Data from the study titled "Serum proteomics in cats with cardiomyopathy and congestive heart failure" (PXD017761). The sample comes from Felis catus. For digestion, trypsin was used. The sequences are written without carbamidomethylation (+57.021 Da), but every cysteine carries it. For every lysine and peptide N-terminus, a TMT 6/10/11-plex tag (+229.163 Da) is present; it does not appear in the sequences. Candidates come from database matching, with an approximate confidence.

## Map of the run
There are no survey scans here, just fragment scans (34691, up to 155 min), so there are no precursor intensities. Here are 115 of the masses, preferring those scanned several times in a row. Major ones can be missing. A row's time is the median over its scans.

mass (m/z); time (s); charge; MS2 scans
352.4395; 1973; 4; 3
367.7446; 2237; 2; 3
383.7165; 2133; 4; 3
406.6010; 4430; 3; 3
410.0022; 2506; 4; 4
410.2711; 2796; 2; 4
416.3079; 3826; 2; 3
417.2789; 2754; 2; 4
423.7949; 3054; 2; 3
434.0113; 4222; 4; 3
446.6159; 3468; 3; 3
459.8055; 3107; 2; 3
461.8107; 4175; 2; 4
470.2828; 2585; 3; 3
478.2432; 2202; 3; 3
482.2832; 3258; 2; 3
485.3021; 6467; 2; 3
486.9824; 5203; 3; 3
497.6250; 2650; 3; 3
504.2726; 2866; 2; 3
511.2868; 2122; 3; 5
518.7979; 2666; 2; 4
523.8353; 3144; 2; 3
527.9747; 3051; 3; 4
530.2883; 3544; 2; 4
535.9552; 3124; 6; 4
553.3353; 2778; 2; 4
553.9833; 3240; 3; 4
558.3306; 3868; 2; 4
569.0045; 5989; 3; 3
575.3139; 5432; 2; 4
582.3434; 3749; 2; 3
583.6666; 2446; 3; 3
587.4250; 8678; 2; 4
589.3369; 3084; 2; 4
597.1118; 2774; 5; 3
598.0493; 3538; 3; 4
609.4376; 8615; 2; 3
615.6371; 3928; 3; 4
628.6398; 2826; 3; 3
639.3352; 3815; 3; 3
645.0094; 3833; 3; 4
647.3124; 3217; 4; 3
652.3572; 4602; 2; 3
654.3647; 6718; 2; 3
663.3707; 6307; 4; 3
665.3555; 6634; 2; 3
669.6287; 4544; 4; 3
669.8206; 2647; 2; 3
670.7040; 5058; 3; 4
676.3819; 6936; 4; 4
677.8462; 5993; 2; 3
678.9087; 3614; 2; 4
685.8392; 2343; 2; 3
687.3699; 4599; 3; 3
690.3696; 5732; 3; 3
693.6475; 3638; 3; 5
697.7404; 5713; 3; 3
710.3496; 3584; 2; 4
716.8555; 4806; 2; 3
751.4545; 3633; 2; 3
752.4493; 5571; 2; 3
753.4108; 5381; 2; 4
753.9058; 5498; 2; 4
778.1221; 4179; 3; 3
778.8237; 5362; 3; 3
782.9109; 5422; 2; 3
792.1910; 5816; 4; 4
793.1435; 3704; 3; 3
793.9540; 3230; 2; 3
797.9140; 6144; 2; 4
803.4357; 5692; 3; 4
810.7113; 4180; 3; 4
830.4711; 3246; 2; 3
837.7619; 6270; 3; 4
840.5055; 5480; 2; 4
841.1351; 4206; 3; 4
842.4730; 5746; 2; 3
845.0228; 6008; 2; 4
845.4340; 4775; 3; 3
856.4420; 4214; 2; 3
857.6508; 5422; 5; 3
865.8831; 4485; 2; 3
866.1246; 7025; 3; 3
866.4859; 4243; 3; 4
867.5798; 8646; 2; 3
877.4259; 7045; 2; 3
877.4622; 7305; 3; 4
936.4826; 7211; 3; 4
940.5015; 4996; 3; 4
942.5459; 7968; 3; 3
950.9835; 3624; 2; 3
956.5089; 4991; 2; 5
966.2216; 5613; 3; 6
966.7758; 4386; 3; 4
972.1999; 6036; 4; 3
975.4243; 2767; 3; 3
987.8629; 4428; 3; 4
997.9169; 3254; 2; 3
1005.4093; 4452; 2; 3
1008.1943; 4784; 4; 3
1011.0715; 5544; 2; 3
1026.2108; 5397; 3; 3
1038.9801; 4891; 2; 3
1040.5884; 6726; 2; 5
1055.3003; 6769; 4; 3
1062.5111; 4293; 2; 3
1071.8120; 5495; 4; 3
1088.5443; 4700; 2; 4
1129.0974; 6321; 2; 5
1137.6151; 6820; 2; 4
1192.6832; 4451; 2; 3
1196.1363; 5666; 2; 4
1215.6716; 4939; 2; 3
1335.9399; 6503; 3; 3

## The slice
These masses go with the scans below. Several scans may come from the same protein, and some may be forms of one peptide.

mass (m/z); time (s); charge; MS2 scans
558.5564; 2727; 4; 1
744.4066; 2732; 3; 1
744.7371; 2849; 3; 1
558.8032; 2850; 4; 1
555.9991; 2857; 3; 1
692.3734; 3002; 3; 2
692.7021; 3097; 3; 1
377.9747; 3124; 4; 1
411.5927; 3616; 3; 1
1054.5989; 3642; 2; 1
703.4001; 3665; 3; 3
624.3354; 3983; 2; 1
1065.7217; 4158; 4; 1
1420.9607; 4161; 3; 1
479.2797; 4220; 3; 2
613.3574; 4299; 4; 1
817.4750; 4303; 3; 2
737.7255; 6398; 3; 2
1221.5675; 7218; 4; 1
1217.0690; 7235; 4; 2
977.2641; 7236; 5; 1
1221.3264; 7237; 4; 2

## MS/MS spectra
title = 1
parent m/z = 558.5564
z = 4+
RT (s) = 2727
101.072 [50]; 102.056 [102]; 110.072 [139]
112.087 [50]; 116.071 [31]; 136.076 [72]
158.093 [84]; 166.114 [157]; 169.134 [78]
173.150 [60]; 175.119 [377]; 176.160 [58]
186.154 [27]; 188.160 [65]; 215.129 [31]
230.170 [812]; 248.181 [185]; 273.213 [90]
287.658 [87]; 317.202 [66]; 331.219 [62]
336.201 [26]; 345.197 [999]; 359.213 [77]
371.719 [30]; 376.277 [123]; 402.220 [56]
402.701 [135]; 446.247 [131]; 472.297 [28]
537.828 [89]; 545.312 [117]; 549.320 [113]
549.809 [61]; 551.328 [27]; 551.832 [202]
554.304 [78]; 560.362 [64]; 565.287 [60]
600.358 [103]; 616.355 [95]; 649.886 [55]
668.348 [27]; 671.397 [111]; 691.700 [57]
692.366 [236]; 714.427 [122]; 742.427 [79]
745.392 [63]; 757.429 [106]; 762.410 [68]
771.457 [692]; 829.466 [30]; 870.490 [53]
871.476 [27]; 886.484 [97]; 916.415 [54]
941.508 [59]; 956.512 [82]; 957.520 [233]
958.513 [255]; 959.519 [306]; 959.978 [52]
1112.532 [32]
Annotated peaks: {"102.056": "immonium E", "112.087": "immonium R-NH3", "158.093": "y1-NH3", "166.114": "y2++", "175.119": "y1", "230.170": "whole tag", "287.658": "y4++", "317.202": "b1", "331.219": "y2", "402.701": "y6++", "446.247": "b2", "545.312": "b3", "551.832": "b6++", "554.304": "prec-NH3++++", "565.287": "y9++", "600.358": "b7++", "616.355": "b4", "649.886": "b8++", "745.392": "b5", "829.466": "b11++", "886.484": "b12++", "916.415": "y7-NH3", "1112.532": "y9-NH3"}
Rank 1: SEVAEKPVETENERR [99%]

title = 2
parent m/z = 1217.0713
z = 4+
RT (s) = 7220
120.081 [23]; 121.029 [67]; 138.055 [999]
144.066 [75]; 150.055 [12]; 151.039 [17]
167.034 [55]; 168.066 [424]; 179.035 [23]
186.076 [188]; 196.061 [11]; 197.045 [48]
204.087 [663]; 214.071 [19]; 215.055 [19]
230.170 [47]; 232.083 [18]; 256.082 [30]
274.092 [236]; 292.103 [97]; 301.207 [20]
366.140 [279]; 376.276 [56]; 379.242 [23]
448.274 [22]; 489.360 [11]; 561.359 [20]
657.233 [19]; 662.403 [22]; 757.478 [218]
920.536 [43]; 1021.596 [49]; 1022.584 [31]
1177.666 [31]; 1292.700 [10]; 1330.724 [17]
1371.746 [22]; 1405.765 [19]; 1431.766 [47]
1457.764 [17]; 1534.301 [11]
Annotated peaks: no assignments
Rank 1: no peptide assigned

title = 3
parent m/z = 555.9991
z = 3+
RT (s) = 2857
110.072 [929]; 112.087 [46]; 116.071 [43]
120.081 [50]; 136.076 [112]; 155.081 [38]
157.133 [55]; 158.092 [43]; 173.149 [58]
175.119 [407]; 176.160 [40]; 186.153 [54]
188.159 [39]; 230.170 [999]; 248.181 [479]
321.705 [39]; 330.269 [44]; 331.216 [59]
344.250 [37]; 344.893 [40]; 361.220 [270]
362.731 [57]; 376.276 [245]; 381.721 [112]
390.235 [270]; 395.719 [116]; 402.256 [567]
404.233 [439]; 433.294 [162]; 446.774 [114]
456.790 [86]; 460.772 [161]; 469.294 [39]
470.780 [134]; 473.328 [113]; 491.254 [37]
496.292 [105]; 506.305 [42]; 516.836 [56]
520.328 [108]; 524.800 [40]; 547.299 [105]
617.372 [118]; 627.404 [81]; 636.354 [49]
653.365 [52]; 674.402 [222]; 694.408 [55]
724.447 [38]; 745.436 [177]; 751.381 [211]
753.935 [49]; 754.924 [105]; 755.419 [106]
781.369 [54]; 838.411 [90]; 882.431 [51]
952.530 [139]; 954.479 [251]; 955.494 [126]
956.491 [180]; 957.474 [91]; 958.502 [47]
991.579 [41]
Annotated peaks: {"110.072": "immonium H", "112.087": "immonium R-NH3", "120.081": "immonium F", "230.170": "whole tag", "376.276": "y1", "395.719": "b4-NH3++", "404.233": "b4++", "433.294": "y2", "460.772": "b5++", "496.292": "b6++", "506.305": "b2-NH3", "520.328": "y3", "524.800": "b7++", "617.372": "y4", "636.354": "b10-H2O++", "653.365": "b3-NH3", "674.402": "y5", "745.436": "y6", "991.579": "b6"}
Rank 1: RHFHLAGPSGK as its M+1 isotope [99%]

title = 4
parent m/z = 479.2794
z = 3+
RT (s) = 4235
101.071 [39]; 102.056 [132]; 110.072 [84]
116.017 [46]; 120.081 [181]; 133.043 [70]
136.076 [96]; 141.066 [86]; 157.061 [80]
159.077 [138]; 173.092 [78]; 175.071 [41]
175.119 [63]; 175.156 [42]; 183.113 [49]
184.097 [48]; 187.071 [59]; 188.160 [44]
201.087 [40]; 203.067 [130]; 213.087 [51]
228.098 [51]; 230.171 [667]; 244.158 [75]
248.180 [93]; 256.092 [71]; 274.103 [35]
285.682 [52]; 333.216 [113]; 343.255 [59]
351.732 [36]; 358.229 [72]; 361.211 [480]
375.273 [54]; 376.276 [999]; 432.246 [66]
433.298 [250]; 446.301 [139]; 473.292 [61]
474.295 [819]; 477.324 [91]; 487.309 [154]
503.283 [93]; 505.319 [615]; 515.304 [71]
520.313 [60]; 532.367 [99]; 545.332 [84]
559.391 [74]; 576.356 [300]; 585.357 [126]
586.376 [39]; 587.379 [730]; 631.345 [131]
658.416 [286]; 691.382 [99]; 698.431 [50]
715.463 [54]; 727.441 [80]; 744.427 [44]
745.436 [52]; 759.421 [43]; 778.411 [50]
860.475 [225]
Annotated peaks: {"102.056": "immonium E", "141.066": "int(AS-H2O)", "159.077": "int(AS)", "173.092": "int(AE-CO)", "175.071": "int(SD-CO)", "187.071": "int(DA)", "201.087": "int(AE)", "203.067": "int(SD)", "230.171": "whole tag", "244.158": "y2-H2O++", "256.092": "int(ASD-H2O)", "274.103": "int(ASD)", "333.216": "a1", "361.211": "b1", "376.276": "y1", "446.301": "a2", "474.295": "b2", "487.309": "y2-H2O", "505.319": "y2", "576.356": "y3", "587.379": "b3", "658.416": "b4", "691.382": "y4", "727.441": "b5-H2O", "778.411": "y5", "860.475": "b6"}
Rank 1: MILASDAEK [99%]

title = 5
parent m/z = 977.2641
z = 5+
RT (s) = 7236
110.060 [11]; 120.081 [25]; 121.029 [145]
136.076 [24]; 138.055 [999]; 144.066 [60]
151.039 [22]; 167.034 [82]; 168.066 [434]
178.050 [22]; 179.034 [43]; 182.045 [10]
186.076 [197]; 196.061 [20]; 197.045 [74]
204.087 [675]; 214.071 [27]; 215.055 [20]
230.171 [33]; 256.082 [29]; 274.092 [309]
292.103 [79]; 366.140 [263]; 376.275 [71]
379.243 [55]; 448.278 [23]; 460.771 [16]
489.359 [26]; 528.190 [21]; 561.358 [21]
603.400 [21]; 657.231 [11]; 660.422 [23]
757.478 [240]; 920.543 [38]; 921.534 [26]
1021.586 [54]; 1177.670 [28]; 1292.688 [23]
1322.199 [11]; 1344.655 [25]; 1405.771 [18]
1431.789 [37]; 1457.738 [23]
Annotated peaks: no assignments
Rank 1: unidentified

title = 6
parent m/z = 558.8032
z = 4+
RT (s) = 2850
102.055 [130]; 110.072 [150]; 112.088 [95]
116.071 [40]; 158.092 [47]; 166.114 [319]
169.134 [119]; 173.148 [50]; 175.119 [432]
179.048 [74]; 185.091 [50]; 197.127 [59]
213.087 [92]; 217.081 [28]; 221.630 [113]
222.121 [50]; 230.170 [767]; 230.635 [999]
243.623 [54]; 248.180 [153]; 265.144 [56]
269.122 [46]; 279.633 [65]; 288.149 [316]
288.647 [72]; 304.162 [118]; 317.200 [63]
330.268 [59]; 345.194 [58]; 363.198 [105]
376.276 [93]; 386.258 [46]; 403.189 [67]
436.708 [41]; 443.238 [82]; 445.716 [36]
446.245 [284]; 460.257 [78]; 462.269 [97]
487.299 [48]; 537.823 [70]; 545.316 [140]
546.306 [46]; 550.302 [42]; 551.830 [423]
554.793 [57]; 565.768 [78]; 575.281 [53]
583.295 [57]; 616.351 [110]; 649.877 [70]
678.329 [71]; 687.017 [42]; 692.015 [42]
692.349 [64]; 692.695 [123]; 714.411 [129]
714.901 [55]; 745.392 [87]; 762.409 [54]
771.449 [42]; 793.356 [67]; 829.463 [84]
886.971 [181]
Relative to scan 1, the neutral mass is about 0.99 Da heavier. Shared peaks include scan 1's b2, b3, b4, b5, b6++, b11++, y1 and y2++. Shifted by that mass, divided by the ion's charge: scan 1's b12++ to 886.971, y4++ to 288.149, y6++ to 403.189.
Annotated peaks: {"102.055": "immonium E", "112.088": "immonium R-NH3", "158.092": "y1-NH3", "166.114": "y2++", "169.134": "int(PV-CO)", "175.119": "y1", "197.127": "int(PV)", "221.630": "y3-H2O++", "222.121": "y3-NH3++", "230.170": "whole tag", "230.635": "y3++", "279.633": "y4-NH3++", "288.149": "y4++", "317.200": "b1", "403.189": "y6++", "443.238": "y3-NH3", "446.245": "b2", "545.316": "b3", "551.830": "b6++", "616.351": "b4", "714.411": "b9++", "745.392": "b5", "829.463": "b11++", "886.971": "b12++"}
Rank 1: SEVAEKPVETEN[Deamidated]ERR [99%]

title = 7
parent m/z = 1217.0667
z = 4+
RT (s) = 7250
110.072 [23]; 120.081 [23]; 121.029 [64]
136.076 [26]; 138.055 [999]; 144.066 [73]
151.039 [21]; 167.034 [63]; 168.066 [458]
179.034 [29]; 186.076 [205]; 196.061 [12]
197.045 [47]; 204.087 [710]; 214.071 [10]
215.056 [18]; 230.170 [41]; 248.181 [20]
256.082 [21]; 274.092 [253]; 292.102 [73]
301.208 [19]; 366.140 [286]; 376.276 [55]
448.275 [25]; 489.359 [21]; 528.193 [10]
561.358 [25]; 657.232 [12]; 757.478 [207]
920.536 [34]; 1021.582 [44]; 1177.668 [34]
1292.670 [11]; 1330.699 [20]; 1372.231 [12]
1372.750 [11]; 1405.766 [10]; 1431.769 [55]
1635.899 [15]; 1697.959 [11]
Annotated peaks: no assignments
Rank 1: none found

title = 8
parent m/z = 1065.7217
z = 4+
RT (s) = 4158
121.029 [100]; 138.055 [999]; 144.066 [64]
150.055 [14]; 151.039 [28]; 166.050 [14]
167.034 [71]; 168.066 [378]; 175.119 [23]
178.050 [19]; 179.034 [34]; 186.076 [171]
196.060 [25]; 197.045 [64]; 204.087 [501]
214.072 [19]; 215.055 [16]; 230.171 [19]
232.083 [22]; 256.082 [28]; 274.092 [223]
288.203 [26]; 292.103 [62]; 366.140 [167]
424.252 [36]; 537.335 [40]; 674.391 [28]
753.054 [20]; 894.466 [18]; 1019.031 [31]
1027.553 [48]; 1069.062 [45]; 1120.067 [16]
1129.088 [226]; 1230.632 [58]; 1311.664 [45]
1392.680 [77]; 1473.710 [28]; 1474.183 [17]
Annotated peaks: {"138.055": "ox HexNAc fragment", "144.066": "ox HexNAc fragment", "168.066": "ox HexNAc-2H2O", "175.119": "y1", "186.076": "ox HexNAc-H2O", "204.087": "ox HexNAc", "230.171": "whole tag", "274.092": "ox NeuAc-H2O", "288.203": "y2", "292.103": "ox NeuAc", "366.140": "ox HexHexNAc", "424.252": "b2", "537.335": "b3", "674.391": "b4", "753.054": "Y1+++", "894.466": "y7", "1027.553": "Y0++", "1129.088": "Y1++", "1230.632": "Y2++", "1392.680": "Y4++", "1473.710": "Y5++"}
Rank 1: GHLHMQN[Glycan:HexNAc4Hex5NeuAc2]ITFQTEIR as its M+1 isotope [90%]

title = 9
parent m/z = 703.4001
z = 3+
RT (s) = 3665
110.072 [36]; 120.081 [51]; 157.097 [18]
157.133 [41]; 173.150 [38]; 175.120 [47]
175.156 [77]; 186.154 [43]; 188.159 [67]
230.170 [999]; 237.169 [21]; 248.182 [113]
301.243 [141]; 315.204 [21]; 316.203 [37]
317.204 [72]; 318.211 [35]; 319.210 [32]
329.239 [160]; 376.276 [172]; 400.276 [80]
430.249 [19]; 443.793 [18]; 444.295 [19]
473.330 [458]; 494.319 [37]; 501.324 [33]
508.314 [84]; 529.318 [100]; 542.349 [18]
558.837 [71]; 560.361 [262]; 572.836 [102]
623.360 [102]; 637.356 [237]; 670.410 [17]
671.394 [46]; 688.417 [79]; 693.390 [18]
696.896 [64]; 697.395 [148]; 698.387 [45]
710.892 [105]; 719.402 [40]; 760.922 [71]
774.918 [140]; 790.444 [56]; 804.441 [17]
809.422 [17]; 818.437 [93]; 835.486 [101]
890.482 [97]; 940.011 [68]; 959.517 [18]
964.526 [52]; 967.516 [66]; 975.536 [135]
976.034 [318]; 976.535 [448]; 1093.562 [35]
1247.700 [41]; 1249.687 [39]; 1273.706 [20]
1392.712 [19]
Annotated peaks: {"120.081": "immonium F", "230.170": "whole tag", "237.169": "y2++", "301.243": "a1", "329.239": "b1", "376.276": "y1", "400.276": "b2", "443.793": "b4++", "444.295": "b4++ M+1", "473.330": "y2", "501.324": "a3", "508.314": "b5++", "529.318": "b3", "542.349": "y3-H2O", "560.361": "y3", "572.836": "b6++", "637.356": "b7++", "670.410": "y4-H2O", "671.394": "y4-NH3", "688.417": "y4", "697.395": "prec-H2O+++", "710.892": "b8++", "774.918": "b9++", "790.444": "y9++", "809.422": "b10-H2O++", "818.437": "b10++", "835.486": "y5", "890.482": "y11++", "964.526": "y6", "1273.706": "b7"}
Rank 1: VAEKEEEFQSPK [99%]

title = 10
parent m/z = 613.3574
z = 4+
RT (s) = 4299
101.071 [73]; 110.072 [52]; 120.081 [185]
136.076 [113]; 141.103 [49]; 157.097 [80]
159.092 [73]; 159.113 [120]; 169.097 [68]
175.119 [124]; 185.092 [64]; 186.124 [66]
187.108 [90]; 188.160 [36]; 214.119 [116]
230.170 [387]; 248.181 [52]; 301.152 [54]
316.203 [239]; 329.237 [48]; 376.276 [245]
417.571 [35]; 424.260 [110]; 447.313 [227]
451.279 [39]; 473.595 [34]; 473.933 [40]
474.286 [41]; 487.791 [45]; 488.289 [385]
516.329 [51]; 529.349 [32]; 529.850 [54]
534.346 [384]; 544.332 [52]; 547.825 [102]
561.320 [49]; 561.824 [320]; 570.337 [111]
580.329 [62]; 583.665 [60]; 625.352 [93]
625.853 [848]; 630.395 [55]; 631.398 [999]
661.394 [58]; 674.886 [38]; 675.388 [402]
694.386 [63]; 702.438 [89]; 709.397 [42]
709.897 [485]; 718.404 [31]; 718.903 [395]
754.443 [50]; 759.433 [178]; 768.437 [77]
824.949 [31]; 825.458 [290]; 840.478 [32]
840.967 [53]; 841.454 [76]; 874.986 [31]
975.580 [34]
Annotated peaks: {"101.071": "immonium Q", "120.081": "immonium F", "141.103": "int(AP-CO)", "157.097": "int(PS-CO)", "159.113": "int(VS-CO)", "169.097": "int(AP)", "185.092": "int(PS)", "186.124": "int(VN-CO)", "187.108": "int(VS)", "214.119": "int(VN)", "230.170": "whole tag", "301.152": "int(SVN)", "316.203": "y4++", "376.276": "y1", "424.260": "b3++", "447.313": "y2", "488.289": "b4++", "534.346": "y3", "561.824": "b5++", "625.853": "b6++", "631.398": "y4", "675.388": "b7++", "702.438": "y5", "709.897": "b8-H2O++", "718.903": "b8++", "759.433": "b9-H2O++", "768.437": "b9++", "825.458": "b10++", "874.986": "b11++", "975.580": "b4"}
Rank 1: KMEQFQVSVNVAPSAK [99%]

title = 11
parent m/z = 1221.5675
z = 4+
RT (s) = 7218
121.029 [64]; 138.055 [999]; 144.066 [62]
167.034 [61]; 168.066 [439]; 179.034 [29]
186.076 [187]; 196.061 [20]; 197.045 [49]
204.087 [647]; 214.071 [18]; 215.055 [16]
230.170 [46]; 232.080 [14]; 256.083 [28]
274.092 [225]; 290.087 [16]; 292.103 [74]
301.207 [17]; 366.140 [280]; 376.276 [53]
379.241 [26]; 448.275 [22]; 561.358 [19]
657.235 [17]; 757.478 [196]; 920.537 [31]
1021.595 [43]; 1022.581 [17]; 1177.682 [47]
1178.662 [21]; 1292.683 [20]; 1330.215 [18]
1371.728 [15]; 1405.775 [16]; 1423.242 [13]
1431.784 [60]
Annotated peaks: {"138.055": "ox HexNAc fragment", "144.066": "ox HexNAc fragment", "168.066": "ox HexNAc-2H2O", "186.076": "ox HexNAc-H2O", "204.087": "ox HexNAc", "230.170": "whole tag", "301.207": "b1", "366.140": "ox HexHexNAc", "376.276": "y1", "379.241": "y5++", "448.275": "b2", "561.358": "b3", "757.478": "y5", "920.537": "y6", "1021.595": "y7", "1177.682": "y9", "1292.683": "y10", "1330.215": "Y0++", "1405.775": "y11", "1431.784": "Y1++"}
Rank 1: AFITNFSMIIDGVTYPGNIK plus an N-glycan near 2223 Da; its composition is open, taking the precursor as the M+1 isotope peak [90%]

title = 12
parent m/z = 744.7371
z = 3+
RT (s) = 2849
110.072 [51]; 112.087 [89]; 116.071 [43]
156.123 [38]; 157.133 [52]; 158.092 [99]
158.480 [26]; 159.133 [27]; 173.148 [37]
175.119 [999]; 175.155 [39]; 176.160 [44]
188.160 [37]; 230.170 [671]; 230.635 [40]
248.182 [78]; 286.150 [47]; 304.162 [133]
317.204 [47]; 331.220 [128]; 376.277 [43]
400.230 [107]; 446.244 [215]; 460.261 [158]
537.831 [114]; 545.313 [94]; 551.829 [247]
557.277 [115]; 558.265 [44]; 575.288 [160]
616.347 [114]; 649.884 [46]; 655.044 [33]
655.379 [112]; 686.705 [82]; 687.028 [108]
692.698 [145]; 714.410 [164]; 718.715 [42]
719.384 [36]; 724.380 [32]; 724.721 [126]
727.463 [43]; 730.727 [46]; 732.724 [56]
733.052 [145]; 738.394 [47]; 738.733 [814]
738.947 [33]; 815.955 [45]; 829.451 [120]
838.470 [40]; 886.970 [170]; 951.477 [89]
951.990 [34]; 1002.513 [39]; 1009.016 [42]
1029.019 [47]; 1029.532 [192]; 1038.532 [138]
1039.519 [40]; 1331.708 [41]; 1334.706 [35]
Same neutral mass as scan 6, at another charge and at about the same time. Recurring here: that scan's b3, b4, b6++, b9++, b11++, b12++, y1 and y3++.
Annotated peaks: {"112.087": "immonium R-NH3", "158.092": "y1-NH3", "175.119": "y1", "230.170": "whole tag", "230.635": "y3++", "286.150": "int(ER)", "317.204": "b1", "331.220": "y2", "446.244": "b2", "460.261": "y3", "545.313": "b3", "551.829": "b6++", "557.277": "y4-H2O", "558.265": "y4-NH3", "575.288": "y4", "616.347": "b4", "649.884": "b8++", "714.410": "b9++", "738.733": "prec-H2O+++", "829.451": "b11++", "886.970": "b12++", "951.477": "b13++", "1029.532": "b14++"}
Rank 1: SEVAEKPVETEN[Deamidated]ERR [99%]

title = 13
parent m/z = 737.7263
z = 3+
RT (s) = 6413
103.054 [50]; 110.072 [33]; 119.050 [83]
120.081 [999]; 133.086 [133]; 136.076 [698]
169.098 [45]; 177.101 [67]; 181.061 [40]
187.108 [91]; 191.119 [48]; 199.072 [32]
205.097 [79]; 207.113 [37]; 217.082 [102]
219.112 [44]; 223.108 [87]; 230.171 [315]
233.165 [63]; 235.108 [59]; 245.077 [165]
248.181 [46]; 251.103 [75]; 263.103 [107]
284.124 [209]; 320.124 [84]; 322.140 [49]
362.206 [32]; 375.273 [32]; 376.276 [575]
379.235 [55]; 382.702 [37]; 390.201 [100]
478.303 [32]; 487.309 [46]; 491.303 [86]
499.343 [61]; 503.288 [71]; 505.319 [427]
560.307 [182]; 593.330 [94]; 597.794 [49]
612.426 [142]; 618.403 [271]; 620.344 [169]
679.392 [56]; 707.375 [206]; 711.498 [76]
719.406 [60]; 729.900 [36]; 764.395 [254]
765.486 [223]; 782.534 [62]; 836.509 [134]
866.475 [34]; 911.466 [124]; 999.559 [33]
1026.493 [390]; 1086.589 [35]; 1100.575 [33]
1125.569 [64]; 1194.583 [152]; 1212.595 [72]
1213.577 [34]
Annotated peaks: {"120.081": "immonium F", "136.076": "immonium Y", "169.098": "int(VS-H2O)", "177.101": "int(GF-CO)", "187.108": "int(VS)", "191.119": "int(AF-CO)", "205.097": "int(GF)", "207.113": "int(YA-CO)", "219.112": "int(AF)", "223.108": "int(SY-CO)", "230.171": "whole tag", "235.108": "int(YA)", "251.103": "int(SY)", "263.103": "int(FD)", "320.124": "int(GFD)", "322.140": "int(SYA)", "362.206": "a1", "376.276": "y1", "390.201": "b1", "487.309": "y2-H2O", "503.288": "b2", "505.319": "y2", "560.307": "b3", "618.403": "y3", "707.375": "b4", "764.395": "b5", "836.509": "y5", "911.466": "b6", "1026.493": "b7", "1125.569": "b8", "1194.583": "b9-H2O", "1212.595": "b9"}
Rank 1: CLGFGFDVSYAFLEK [99%]

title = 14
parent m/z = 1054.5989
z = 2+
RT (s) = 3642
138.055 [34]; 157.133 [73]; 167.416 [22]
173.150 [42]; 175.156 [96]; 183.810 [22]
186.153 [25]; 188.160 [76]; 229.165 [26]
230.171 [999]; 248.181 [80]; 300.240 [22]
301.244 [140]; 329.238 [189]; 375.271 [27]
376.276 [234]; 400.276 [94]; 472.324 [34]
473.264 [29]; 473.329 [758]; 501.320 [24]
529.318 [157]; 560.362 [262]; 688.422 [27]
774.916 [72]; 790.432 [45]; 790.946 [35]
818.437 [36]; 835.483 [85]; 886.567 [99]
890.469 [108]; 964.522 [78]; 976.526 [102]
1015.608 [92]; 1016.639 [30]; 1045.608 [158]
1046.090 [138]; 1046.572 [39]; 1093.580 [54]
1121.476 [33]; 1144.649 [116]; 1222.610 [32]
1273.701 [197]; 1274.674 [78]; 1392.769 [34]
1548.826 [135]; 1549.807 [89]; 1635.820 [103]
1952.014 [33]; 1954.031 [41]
Same neutral mass as scan 9, in a different charge state and at about the same time. Shared peaks include scan 9's y1, y2, y3, y4, y5, y6, y9++ and y11++.
Annotated peaks: {"230.171": "whole tag", "301.244": "a1", "329.238": "b1", "376.276": "y1", "400.276": "b2", "473.329": "y2", "501.320": "a3", "529.318": "b3", "560.362": "y3", "688.422": "y4", "774.916": "b9++", "790.432": "y9++", "818.437": "b10++", "835.483": "y5", "886.567": "b4", "890.469": "y11++", "964.522": "y6", "1015.608": "b5", "1045.608": "prec-H2O++", "1046.090": "prec-NH3++", "1093.580": "y7", "1144.649": "b6", "1222.610": "y8", "1273.701": "b7", "1548.826": "b9"}
Rank 1: VAEKEEEFQSPK [99%]

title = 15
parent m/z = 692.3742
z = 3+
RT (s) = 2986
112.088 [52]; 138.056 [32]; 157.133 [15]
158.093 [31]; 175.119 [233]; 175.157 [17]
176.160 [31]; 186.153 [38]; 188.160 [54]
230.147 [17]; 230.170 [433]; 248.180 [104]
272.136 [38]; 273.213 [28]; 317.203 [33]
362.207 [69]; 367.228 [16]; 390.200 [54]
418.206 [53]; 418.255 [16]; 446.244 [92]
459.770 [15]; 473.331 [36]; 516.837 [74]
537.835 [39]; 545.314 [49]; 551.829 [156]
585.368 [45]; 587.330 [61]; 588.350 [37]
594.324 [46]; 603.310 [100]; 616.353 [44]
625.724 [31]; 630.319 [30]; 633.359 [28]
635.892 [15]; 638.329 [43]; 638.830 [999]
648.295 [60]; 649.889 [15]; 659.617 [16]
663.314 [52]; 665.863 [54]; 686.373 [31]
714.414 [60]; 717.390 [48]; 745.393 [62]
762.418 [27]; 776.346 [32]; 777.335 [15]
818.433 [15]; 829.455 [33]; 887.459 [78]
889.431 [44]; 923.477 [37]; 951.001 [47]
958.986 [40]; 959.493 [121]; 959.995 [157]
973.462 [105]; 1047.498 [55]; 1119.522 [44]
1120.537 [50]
Compared with scan 1, the neutral mass is about 156.10 Da lighter. Recurring here: scan 1's b2, b3, b4, b5, b6++, b8++, b11++ and y1.
Annotated peaks: {"112.088": "immonium R-NH3", "158.093": "y1-NH3", "175.119": "y1", "230.170": "whole tag", "317.203": "b1", "418.206": "y3", "418.255": "a2", "446.244": "b2", "545.314": "b3", "551.829": "b6++", "616.353": "b4", "648.295": "y5", "649.889": "b8++", "665.863": "y9++", "686.373": "prec-H2O+++", "714.414": "b9++", "745.393": "b5", "777.335": "y6", "829.455": "b11++", "951.001": "b13++", "973.462": "y8"}
Rank 1: SEVAEKPVETENER [99%]

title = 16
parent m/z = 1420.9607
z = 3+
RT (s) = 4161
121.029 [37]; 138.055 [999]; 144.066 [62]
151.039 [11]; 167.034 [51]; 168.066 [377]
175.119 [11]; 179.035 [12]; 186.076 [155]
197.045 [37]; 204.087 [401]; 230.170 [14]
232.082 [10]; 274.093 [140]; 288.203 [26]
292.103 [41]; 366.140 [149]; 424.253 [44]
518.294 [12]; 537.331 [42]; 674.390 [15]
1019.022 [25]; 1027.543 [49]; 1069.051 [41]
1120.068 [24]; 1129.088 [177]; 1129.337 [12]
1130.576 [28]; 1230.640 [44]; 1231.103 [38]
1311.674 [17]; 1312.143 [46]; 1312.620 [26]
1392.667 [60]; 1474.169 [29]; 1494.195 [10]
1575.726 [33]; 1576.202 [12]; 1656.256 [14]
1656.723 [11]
Annotated peaks: {"138.055": "ox HexNAc fragment", "144.066": "ox HexNAc fragment", "168.066": "ox HexNAc-2H2O", "175.119": "y1", "186.076": "ox HexNAc-H2O", "204.087": "ox HexNAc", "230.170": "whole tag", "274.093": "ox NeuAc-H2O", "288.203": "y2", "292.103": "ox NeuAc", "366.140": "ox HexHexNAc", "424.253": "b2", "518.294": "y4", "537.331": "b3", "674.390": "b4", "1027.543": "Y0++", "1129.088": "Y1++", "1230.640": "Y2++", "1392.667": "Y4++"}
Rank 1: GHLHMQN[Glycan:HexNAc4Hex5NeuAc2]ITFQTEIR as its M+2 isotope [90%]

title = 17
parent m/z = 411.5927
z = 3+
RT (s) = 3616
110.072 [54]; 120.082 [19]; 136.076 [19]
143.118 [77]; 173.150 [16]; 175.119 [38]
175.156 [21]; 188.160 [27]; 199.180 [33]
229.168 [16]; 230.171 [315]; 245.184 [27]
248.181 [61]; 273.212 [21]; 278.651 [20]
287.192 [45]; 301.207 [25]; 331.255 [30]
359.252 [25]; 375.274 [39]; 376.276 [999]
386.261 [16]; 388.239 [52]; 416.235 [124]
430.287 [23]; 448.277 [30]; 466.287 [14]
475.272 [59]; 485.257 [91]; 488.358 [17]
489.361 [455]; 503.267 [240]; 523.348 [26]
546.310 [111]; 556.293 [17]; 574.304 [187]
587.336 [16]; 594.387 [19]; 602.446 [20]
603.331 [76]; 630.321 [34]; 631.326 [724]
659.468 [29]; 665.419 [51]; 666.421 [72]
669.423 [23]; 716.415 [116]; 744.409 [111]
Annotated peaks: {"230.171": "whole tag", "245.184": "y2++", "287.192": "b1", "359.252": "y1-NH3", "376.276": "y1", "388.239": "a2", "416.235": "b2", "475.272": "a3", "485.257": "b3-H2O", "489.361": "y2", "503.267": "b3", "546.310": "a4", "556.293": "b4-H2O", "574.304": "b4", "602.446": "y3", "603.331": "a5", "631.326": "b5", "659.468": "y4", "716.415": "a6", "744.409": "b6"}
Rank 1: GESAGLIK [99%]

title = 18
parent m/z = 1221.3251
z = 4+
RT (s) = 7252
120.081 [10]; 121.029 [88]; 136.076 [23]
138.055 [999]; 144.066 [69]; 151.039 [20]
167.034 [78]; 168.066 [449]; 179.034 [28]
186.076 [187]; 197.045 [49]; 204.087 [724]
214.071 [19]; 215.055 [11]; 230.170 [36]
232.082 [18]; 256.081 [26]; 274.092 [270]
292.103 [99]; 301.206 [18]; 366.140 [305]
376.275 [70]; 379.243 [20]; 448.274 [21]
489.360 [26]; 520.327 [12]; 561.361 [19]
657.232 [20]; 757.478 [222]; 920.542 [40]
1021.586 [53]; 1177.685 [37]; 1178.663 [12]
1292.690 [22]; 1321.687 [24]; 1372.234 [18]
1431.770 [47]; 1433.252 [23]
Annotated peaks: no assignments
Rank 1: no peptide assigned

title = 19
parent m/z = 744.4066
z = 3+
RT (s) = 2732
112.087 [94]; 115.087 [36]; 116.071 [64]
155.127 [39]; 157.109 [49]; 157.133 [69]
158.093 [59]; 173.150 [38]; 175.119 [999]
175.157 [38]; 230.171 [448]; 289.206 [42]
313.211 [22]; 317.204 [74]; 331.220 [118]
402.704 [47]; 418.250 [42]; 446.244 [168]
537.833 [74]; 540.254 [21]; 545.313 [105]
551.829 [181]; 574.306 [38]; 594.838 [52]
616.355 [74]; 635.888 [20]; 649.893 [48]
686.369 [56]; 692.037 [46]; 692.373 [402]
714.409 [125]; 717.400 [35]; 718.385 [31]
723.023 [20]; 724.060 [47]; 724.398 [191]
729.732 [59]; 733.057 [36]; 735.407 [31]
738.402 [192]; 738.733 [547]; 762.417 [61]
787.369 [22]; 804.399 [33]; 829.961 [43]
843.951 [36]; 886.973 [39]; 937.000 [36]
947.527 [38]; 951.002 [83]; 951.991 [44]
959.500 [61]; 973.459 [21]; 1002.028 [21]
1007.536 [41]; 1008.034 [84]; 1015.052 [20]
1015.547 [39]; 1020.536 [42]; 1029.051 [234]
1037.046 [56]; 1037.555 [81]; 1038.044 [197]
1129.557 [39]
The same neutral mass as scan 1, at another charge and at about the same time. Recurring here: scan 1's b2, b3, b4, b6++, b8++, y1, y2 and y6++.
Annotated peaks: {"112.087": "immonium R-NH3", "157.109": "y1-H2O", "158.093": "y1-NH3", "175.119": "y1", "230.171": "whole tag", "289.206": "a1", "313.211": "y2-H2O", "317.204": "b1", "331.220": "y2", "402.704": "y6++", "418.250": "a2", "446.244": "b2", "545.313": "b3", "551.829": "b6++", "574.306": "y4", "616.355": "b4", "649.893": "b8++", "714.409": "b9++", "735.407": "y10-NH3++", "738.402": "prec-H2O+++", "738.733": "prec-NH3+++", "787.369": "y6-NH3", "804.399": "y6", "843.951": "y12++", "951.002": "b13++", "1020.536": "b14-NH3++", "1029.051": "b14++", "1129.557": "y9"}
Rank 1: SEVAEKPVETENERR [99%]

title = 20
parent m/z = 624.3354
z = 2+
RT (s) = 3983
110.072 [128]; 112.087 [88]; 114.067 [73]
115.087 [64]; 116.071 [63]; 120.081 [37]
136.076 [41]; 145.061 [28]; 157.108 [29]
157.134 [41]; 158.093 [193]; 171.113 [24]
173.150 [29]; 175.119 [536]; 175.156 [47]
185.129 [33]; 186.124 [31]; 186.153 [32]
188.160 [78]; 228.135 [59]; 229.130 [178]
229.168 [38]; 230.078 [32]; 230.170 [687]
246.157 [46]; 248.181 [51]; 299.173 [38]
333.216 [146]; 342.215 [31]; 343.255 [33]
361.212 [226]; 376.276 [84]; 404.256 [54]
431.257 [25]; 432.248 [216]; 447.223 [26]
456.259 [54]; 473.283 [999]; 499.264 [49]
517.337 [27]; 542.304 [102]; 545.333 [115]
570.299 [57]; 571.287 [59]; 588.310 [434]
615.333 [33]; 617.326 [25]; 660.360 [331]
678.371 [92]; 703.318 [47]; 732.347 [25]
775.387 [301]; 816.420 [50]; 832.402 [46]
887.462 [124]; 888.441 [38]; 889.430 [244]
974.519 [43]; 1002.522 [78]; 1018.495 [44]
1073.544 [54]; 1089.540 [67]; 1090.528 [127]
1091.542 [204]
Annotated peaks: {"112.087": "immonium R-NH3", "157.108": "y1-H2O", "157.134": "int(AL-CO)", "158.093": "y1-NH3", "171.113": "int(GL)", "175.119": "y1", "185.129": "int(AL)", "228.135": "int(GGL)", "229.130": "y2-NH3", "230.078": "int(N[Deamidated]GG)", "230.170": "whole tag", "246.157": "y2", "299.173": "int(GGLA)", "333.216": "a1", "342.215": "y3-NH3", "361.212": "b1", "404.256": "a2", "432.248": "b2", "456.259": "y5-NH3", "473.283": "y5", "517.337": "a3", "545.333": "b3", "571.287": "y6-NH3", "588.310": "y6", "615.333": "prec-H2O++", "660.360": "b4", "775.387": "b5", "816.420": "y8", "832.402": "b6", "887.462": "y9", "889.430": "b7", "974.519": "a8", "1002.522": "b8", "1073.544": "b9"}
Rank 1: MALDN[Deamidated]GGLAR [99%]

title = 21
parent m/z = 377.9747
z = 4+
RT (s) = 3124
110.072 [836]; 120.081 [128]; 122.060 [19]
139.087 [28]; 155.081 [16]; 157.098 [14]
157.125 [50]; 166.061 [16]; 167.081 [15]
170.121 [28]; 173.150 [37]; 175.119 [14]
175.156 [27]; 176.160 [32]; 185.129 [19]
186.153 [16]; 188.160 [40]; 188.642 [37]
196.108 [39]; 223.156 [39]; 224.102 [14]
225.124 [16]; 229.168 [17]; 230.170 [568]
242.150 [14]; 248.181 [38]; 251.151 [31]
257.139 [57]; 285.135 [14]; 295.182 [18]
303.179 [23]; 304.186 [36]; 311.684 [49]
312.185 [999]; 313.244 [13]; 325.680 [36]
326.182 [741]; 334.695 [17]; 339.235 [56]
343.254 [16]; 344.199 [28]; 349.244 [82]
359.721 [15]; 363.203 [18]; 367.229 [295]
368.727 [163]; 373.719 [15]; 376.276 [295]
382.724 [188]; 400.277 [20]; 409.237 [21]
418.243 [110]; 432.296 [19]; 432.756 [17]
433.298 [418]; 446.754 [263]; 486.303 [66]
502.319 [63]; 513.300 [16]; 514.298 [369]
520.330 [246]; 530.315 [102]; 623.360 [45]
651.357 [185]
Annotated peaks: {"110.072": "immonium H", "120.081": "immonium F", "155.081": "int(GP)", "185.129": "int(LA)", "188.642": "y1++", "223.156": "int(HL-CO)", "230.170": "whole tag", "242.150": "int(LAG)", "251.151": "int(HL)", "257.139": "int(FH-CO)", "285.135": "int(FH)", "326.182": "b3++", "339.235": "a1", "367.229": "b1", "373.719": "prec-NH3++++", "376.276": "y1", "382.724": "b4++", "409.237": "b5-H2O++", "418.243": "b5++", "433.298": "y2", "446.754": "b6++", "486.303": "a2", "502.319": "y3-H2O", "514.298": "b2", "520.330": "y3", "623.360": "a3", "651.357": "b3"}
Rank 1: HFHLAGPSGK [99%]

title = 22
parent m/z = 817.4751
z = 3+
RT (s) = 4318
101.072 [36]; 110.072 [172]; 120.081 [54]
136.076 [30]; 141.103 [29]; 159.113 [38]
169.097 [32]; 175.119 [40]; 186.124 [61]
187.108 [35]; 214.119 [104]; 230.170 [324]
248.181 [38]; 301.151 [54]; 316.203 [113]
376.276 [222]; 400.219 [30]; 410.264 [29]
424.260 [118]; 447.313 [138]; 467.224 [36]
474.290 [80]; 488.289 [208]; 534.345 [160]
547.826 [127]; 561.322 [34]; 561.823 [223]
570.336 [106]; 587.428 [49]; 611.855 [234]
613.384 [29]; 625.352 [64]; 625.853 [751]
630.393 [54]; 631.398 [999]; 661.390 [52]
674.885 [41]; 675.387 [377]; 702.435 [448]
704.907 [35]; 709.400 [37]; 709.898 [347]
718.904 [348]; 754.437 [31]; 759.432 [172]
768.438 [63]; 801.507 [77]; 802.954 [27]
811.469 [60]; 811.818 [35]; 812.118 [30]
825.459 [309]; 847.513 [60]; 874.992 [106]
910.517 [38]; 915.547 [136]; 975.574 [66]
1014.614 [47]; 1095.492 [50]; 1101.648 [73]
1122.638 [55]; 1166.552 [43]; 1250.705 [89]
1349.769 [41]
Same neutral mass as scan 10, in a different charge state and at about the same time. The peaks in common include that scan's b10++, b11++, y1, y2, y3, y4, y4++ and y5.
Annotated peaks: {"101.072": "immonium Q", "120.081": "immonium F", "141.103": "int(AP-CO)", "159.113": "int(VS-CO)", "169.097": "int(AP)", "186.124": "int(VN-CO)", "187.108": "int(VS)", "214.119": "int(VN)", "230.170": "whole tag", "301.151": "int(SVN)", "316.203": "y4++", "376.276": "y1", "400.219": "int(VSVN)", "424.260": "b3++", "447.313": "y2", "488.289": "b4++", "534.345": "y3", "561.823": "b5++", "587.428": "b1", "613.384": "y4-H2O", "625.853": "b6++", "631.398": "y4", "675.387": "b7++", "702.435": "y5", "709.898": "b8-H2O++", "718.904": "b8++", "759.432": "b9-H2O++", "768.438": "b9++", "801.507": "y6", "811.469": "prec-H2O+++", "825.459": "b10++", "847.513": "b3", "874.992": "b11++", "910.517": "b12++", "915.547": "y7", "975.574": "b4", "1014.614": "y8", "1101.648": "y9", "1122.638": "b5", "1250.705": "b6", "1349.769": "b7"}
Rank 1: KMEQFQVSVNVAPSAK [99%]

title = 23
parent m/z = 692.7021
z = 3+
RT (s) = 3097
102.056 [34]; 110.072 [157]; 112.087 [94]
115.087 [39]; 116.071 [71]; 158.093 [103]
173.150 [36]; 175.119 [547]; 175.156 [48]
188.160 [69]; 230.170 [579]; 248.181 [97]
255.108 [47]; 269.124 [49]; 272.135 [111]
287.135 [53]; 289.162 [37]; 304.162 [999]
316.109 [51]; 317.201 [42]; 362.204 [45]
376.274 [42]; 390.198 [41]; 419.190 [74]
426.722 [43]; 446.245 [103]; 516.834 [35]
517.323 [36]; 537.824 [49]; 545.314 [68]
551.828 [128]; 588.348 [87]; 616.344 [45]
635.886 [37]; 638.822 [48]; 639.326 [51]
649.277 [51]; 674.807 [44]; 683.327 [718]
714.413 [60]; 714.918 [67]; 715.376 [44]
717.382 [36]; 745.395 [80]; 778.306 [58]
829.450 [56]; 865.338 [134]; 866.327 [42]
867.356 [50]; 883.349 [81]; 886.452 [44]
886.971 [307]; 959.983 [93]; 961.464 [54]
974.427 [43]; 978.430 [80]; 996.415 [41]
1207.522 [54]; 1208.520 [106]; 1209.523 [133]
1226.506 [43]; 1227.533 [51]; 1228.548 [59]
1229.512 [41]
Compared with scan 15, this peptide measures about 0.98 Da heavier. Recurring here: that scan's b2, b3, b4, b5, b6++, b9++, b11++ and y1. Moved by the same mass: that scan's y3 to 419.190, y5 to 649.277, y6 to 778.306, y8 to 974.427.
Annotated peaks: {"102.056": "immonium E", "112.087": "immonium R-NH3", "158.093": "y1-NH3", "175.119": "y1", "230.170": "whole tag", "287.135": "y2-NH3", "304.162": "y2", "317.201": "b1", "419.190": "y3", "446.245": "b2", "517.323": "a3", "545.314": "b3", "551.828": "b6++", "616.344": "b4", "649.277": "y5", "714.413": "b9++", "714.918": "b9++ M+1", "745.395": "b5", "778.306": "y6", "829.450": "b11++", "886.971": "b12++", "974.427": "y8"}
Rank 1: SEVAEKPVETEN[Deamidated]ER [99%]

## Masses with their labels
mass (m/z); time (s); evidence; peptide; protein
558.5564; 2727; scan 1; SEVAEKPVETENERR; ITIH4
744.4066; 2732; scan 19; SEVAEKPVETENERR; ITIH4
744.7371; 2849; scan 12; SEVAEKPVETEN[Deamidated]ERR; ITIH4
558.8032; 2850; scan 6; SEVAEKPVETEN[Deamidated]ERR; ITIH4
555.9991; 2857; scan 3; RHFHLAGPSGK as its M+1 isotope; a variant or close relative of ITIH4
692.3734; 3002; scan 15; SEVAEKPVETENER; ITIH4
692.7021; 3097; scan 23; SEVAEKPVETEN[Deamidated]ER; ITIH4
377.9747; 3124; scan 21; HFHLAGPSGK; a variant or close relative of ITIH4
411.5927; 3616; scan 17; GESAGLIK; ITIH4
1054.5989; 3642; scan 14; VAEKEEEFQSPK; ITIH4
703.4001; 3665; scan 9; VAEKEEEFQSPK; ITIH4
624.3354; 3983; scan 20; MALDN[Deamidated]GGLAR; ITIH4
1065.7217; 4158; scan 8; GHLHMQN[Glycan:HexNAc4Hex5NeuAc2]ITFQTEIR as its M+1 isotope; ITIH4
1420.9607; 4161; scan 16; GHLHMQN[Glycan:HexNAc4Hex5NeuAc2]ITFQTEIR as its M+2 isotope; ITIH4
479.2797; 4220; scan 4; MILASDAEK; ITIH4
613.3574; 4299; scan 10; KMEQFQVSVNVAPSAK; ITIH4
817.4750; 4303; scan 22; KMEQFQVSVNVAPSAK; ITIH4
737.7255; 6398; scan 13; CLGFGFDVSYAFLEK; ITIH4
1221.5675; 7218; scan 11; AFITNFSMIIDGVTYPGNIK with an N-glycan of about 2223 Da, composition not settled, taking the precursor as the M+1 isotope peak; ITIH4
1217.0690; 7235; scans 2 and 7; not assigned; -
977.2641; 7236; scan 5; not assigned; -
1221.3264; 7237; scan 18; not assigned; -

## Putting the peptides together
- Scans 1, 3, 4, 6, 8, 9, 10, 11, 12, 13, 14, 15, 16, 17, 19, 20, 21, 22 and 23: 12 peptides of Inter-alpha-trypsin inhibitor heavy chain 4 (ITIH4, A0ABI7XZM6) or of its close relatives.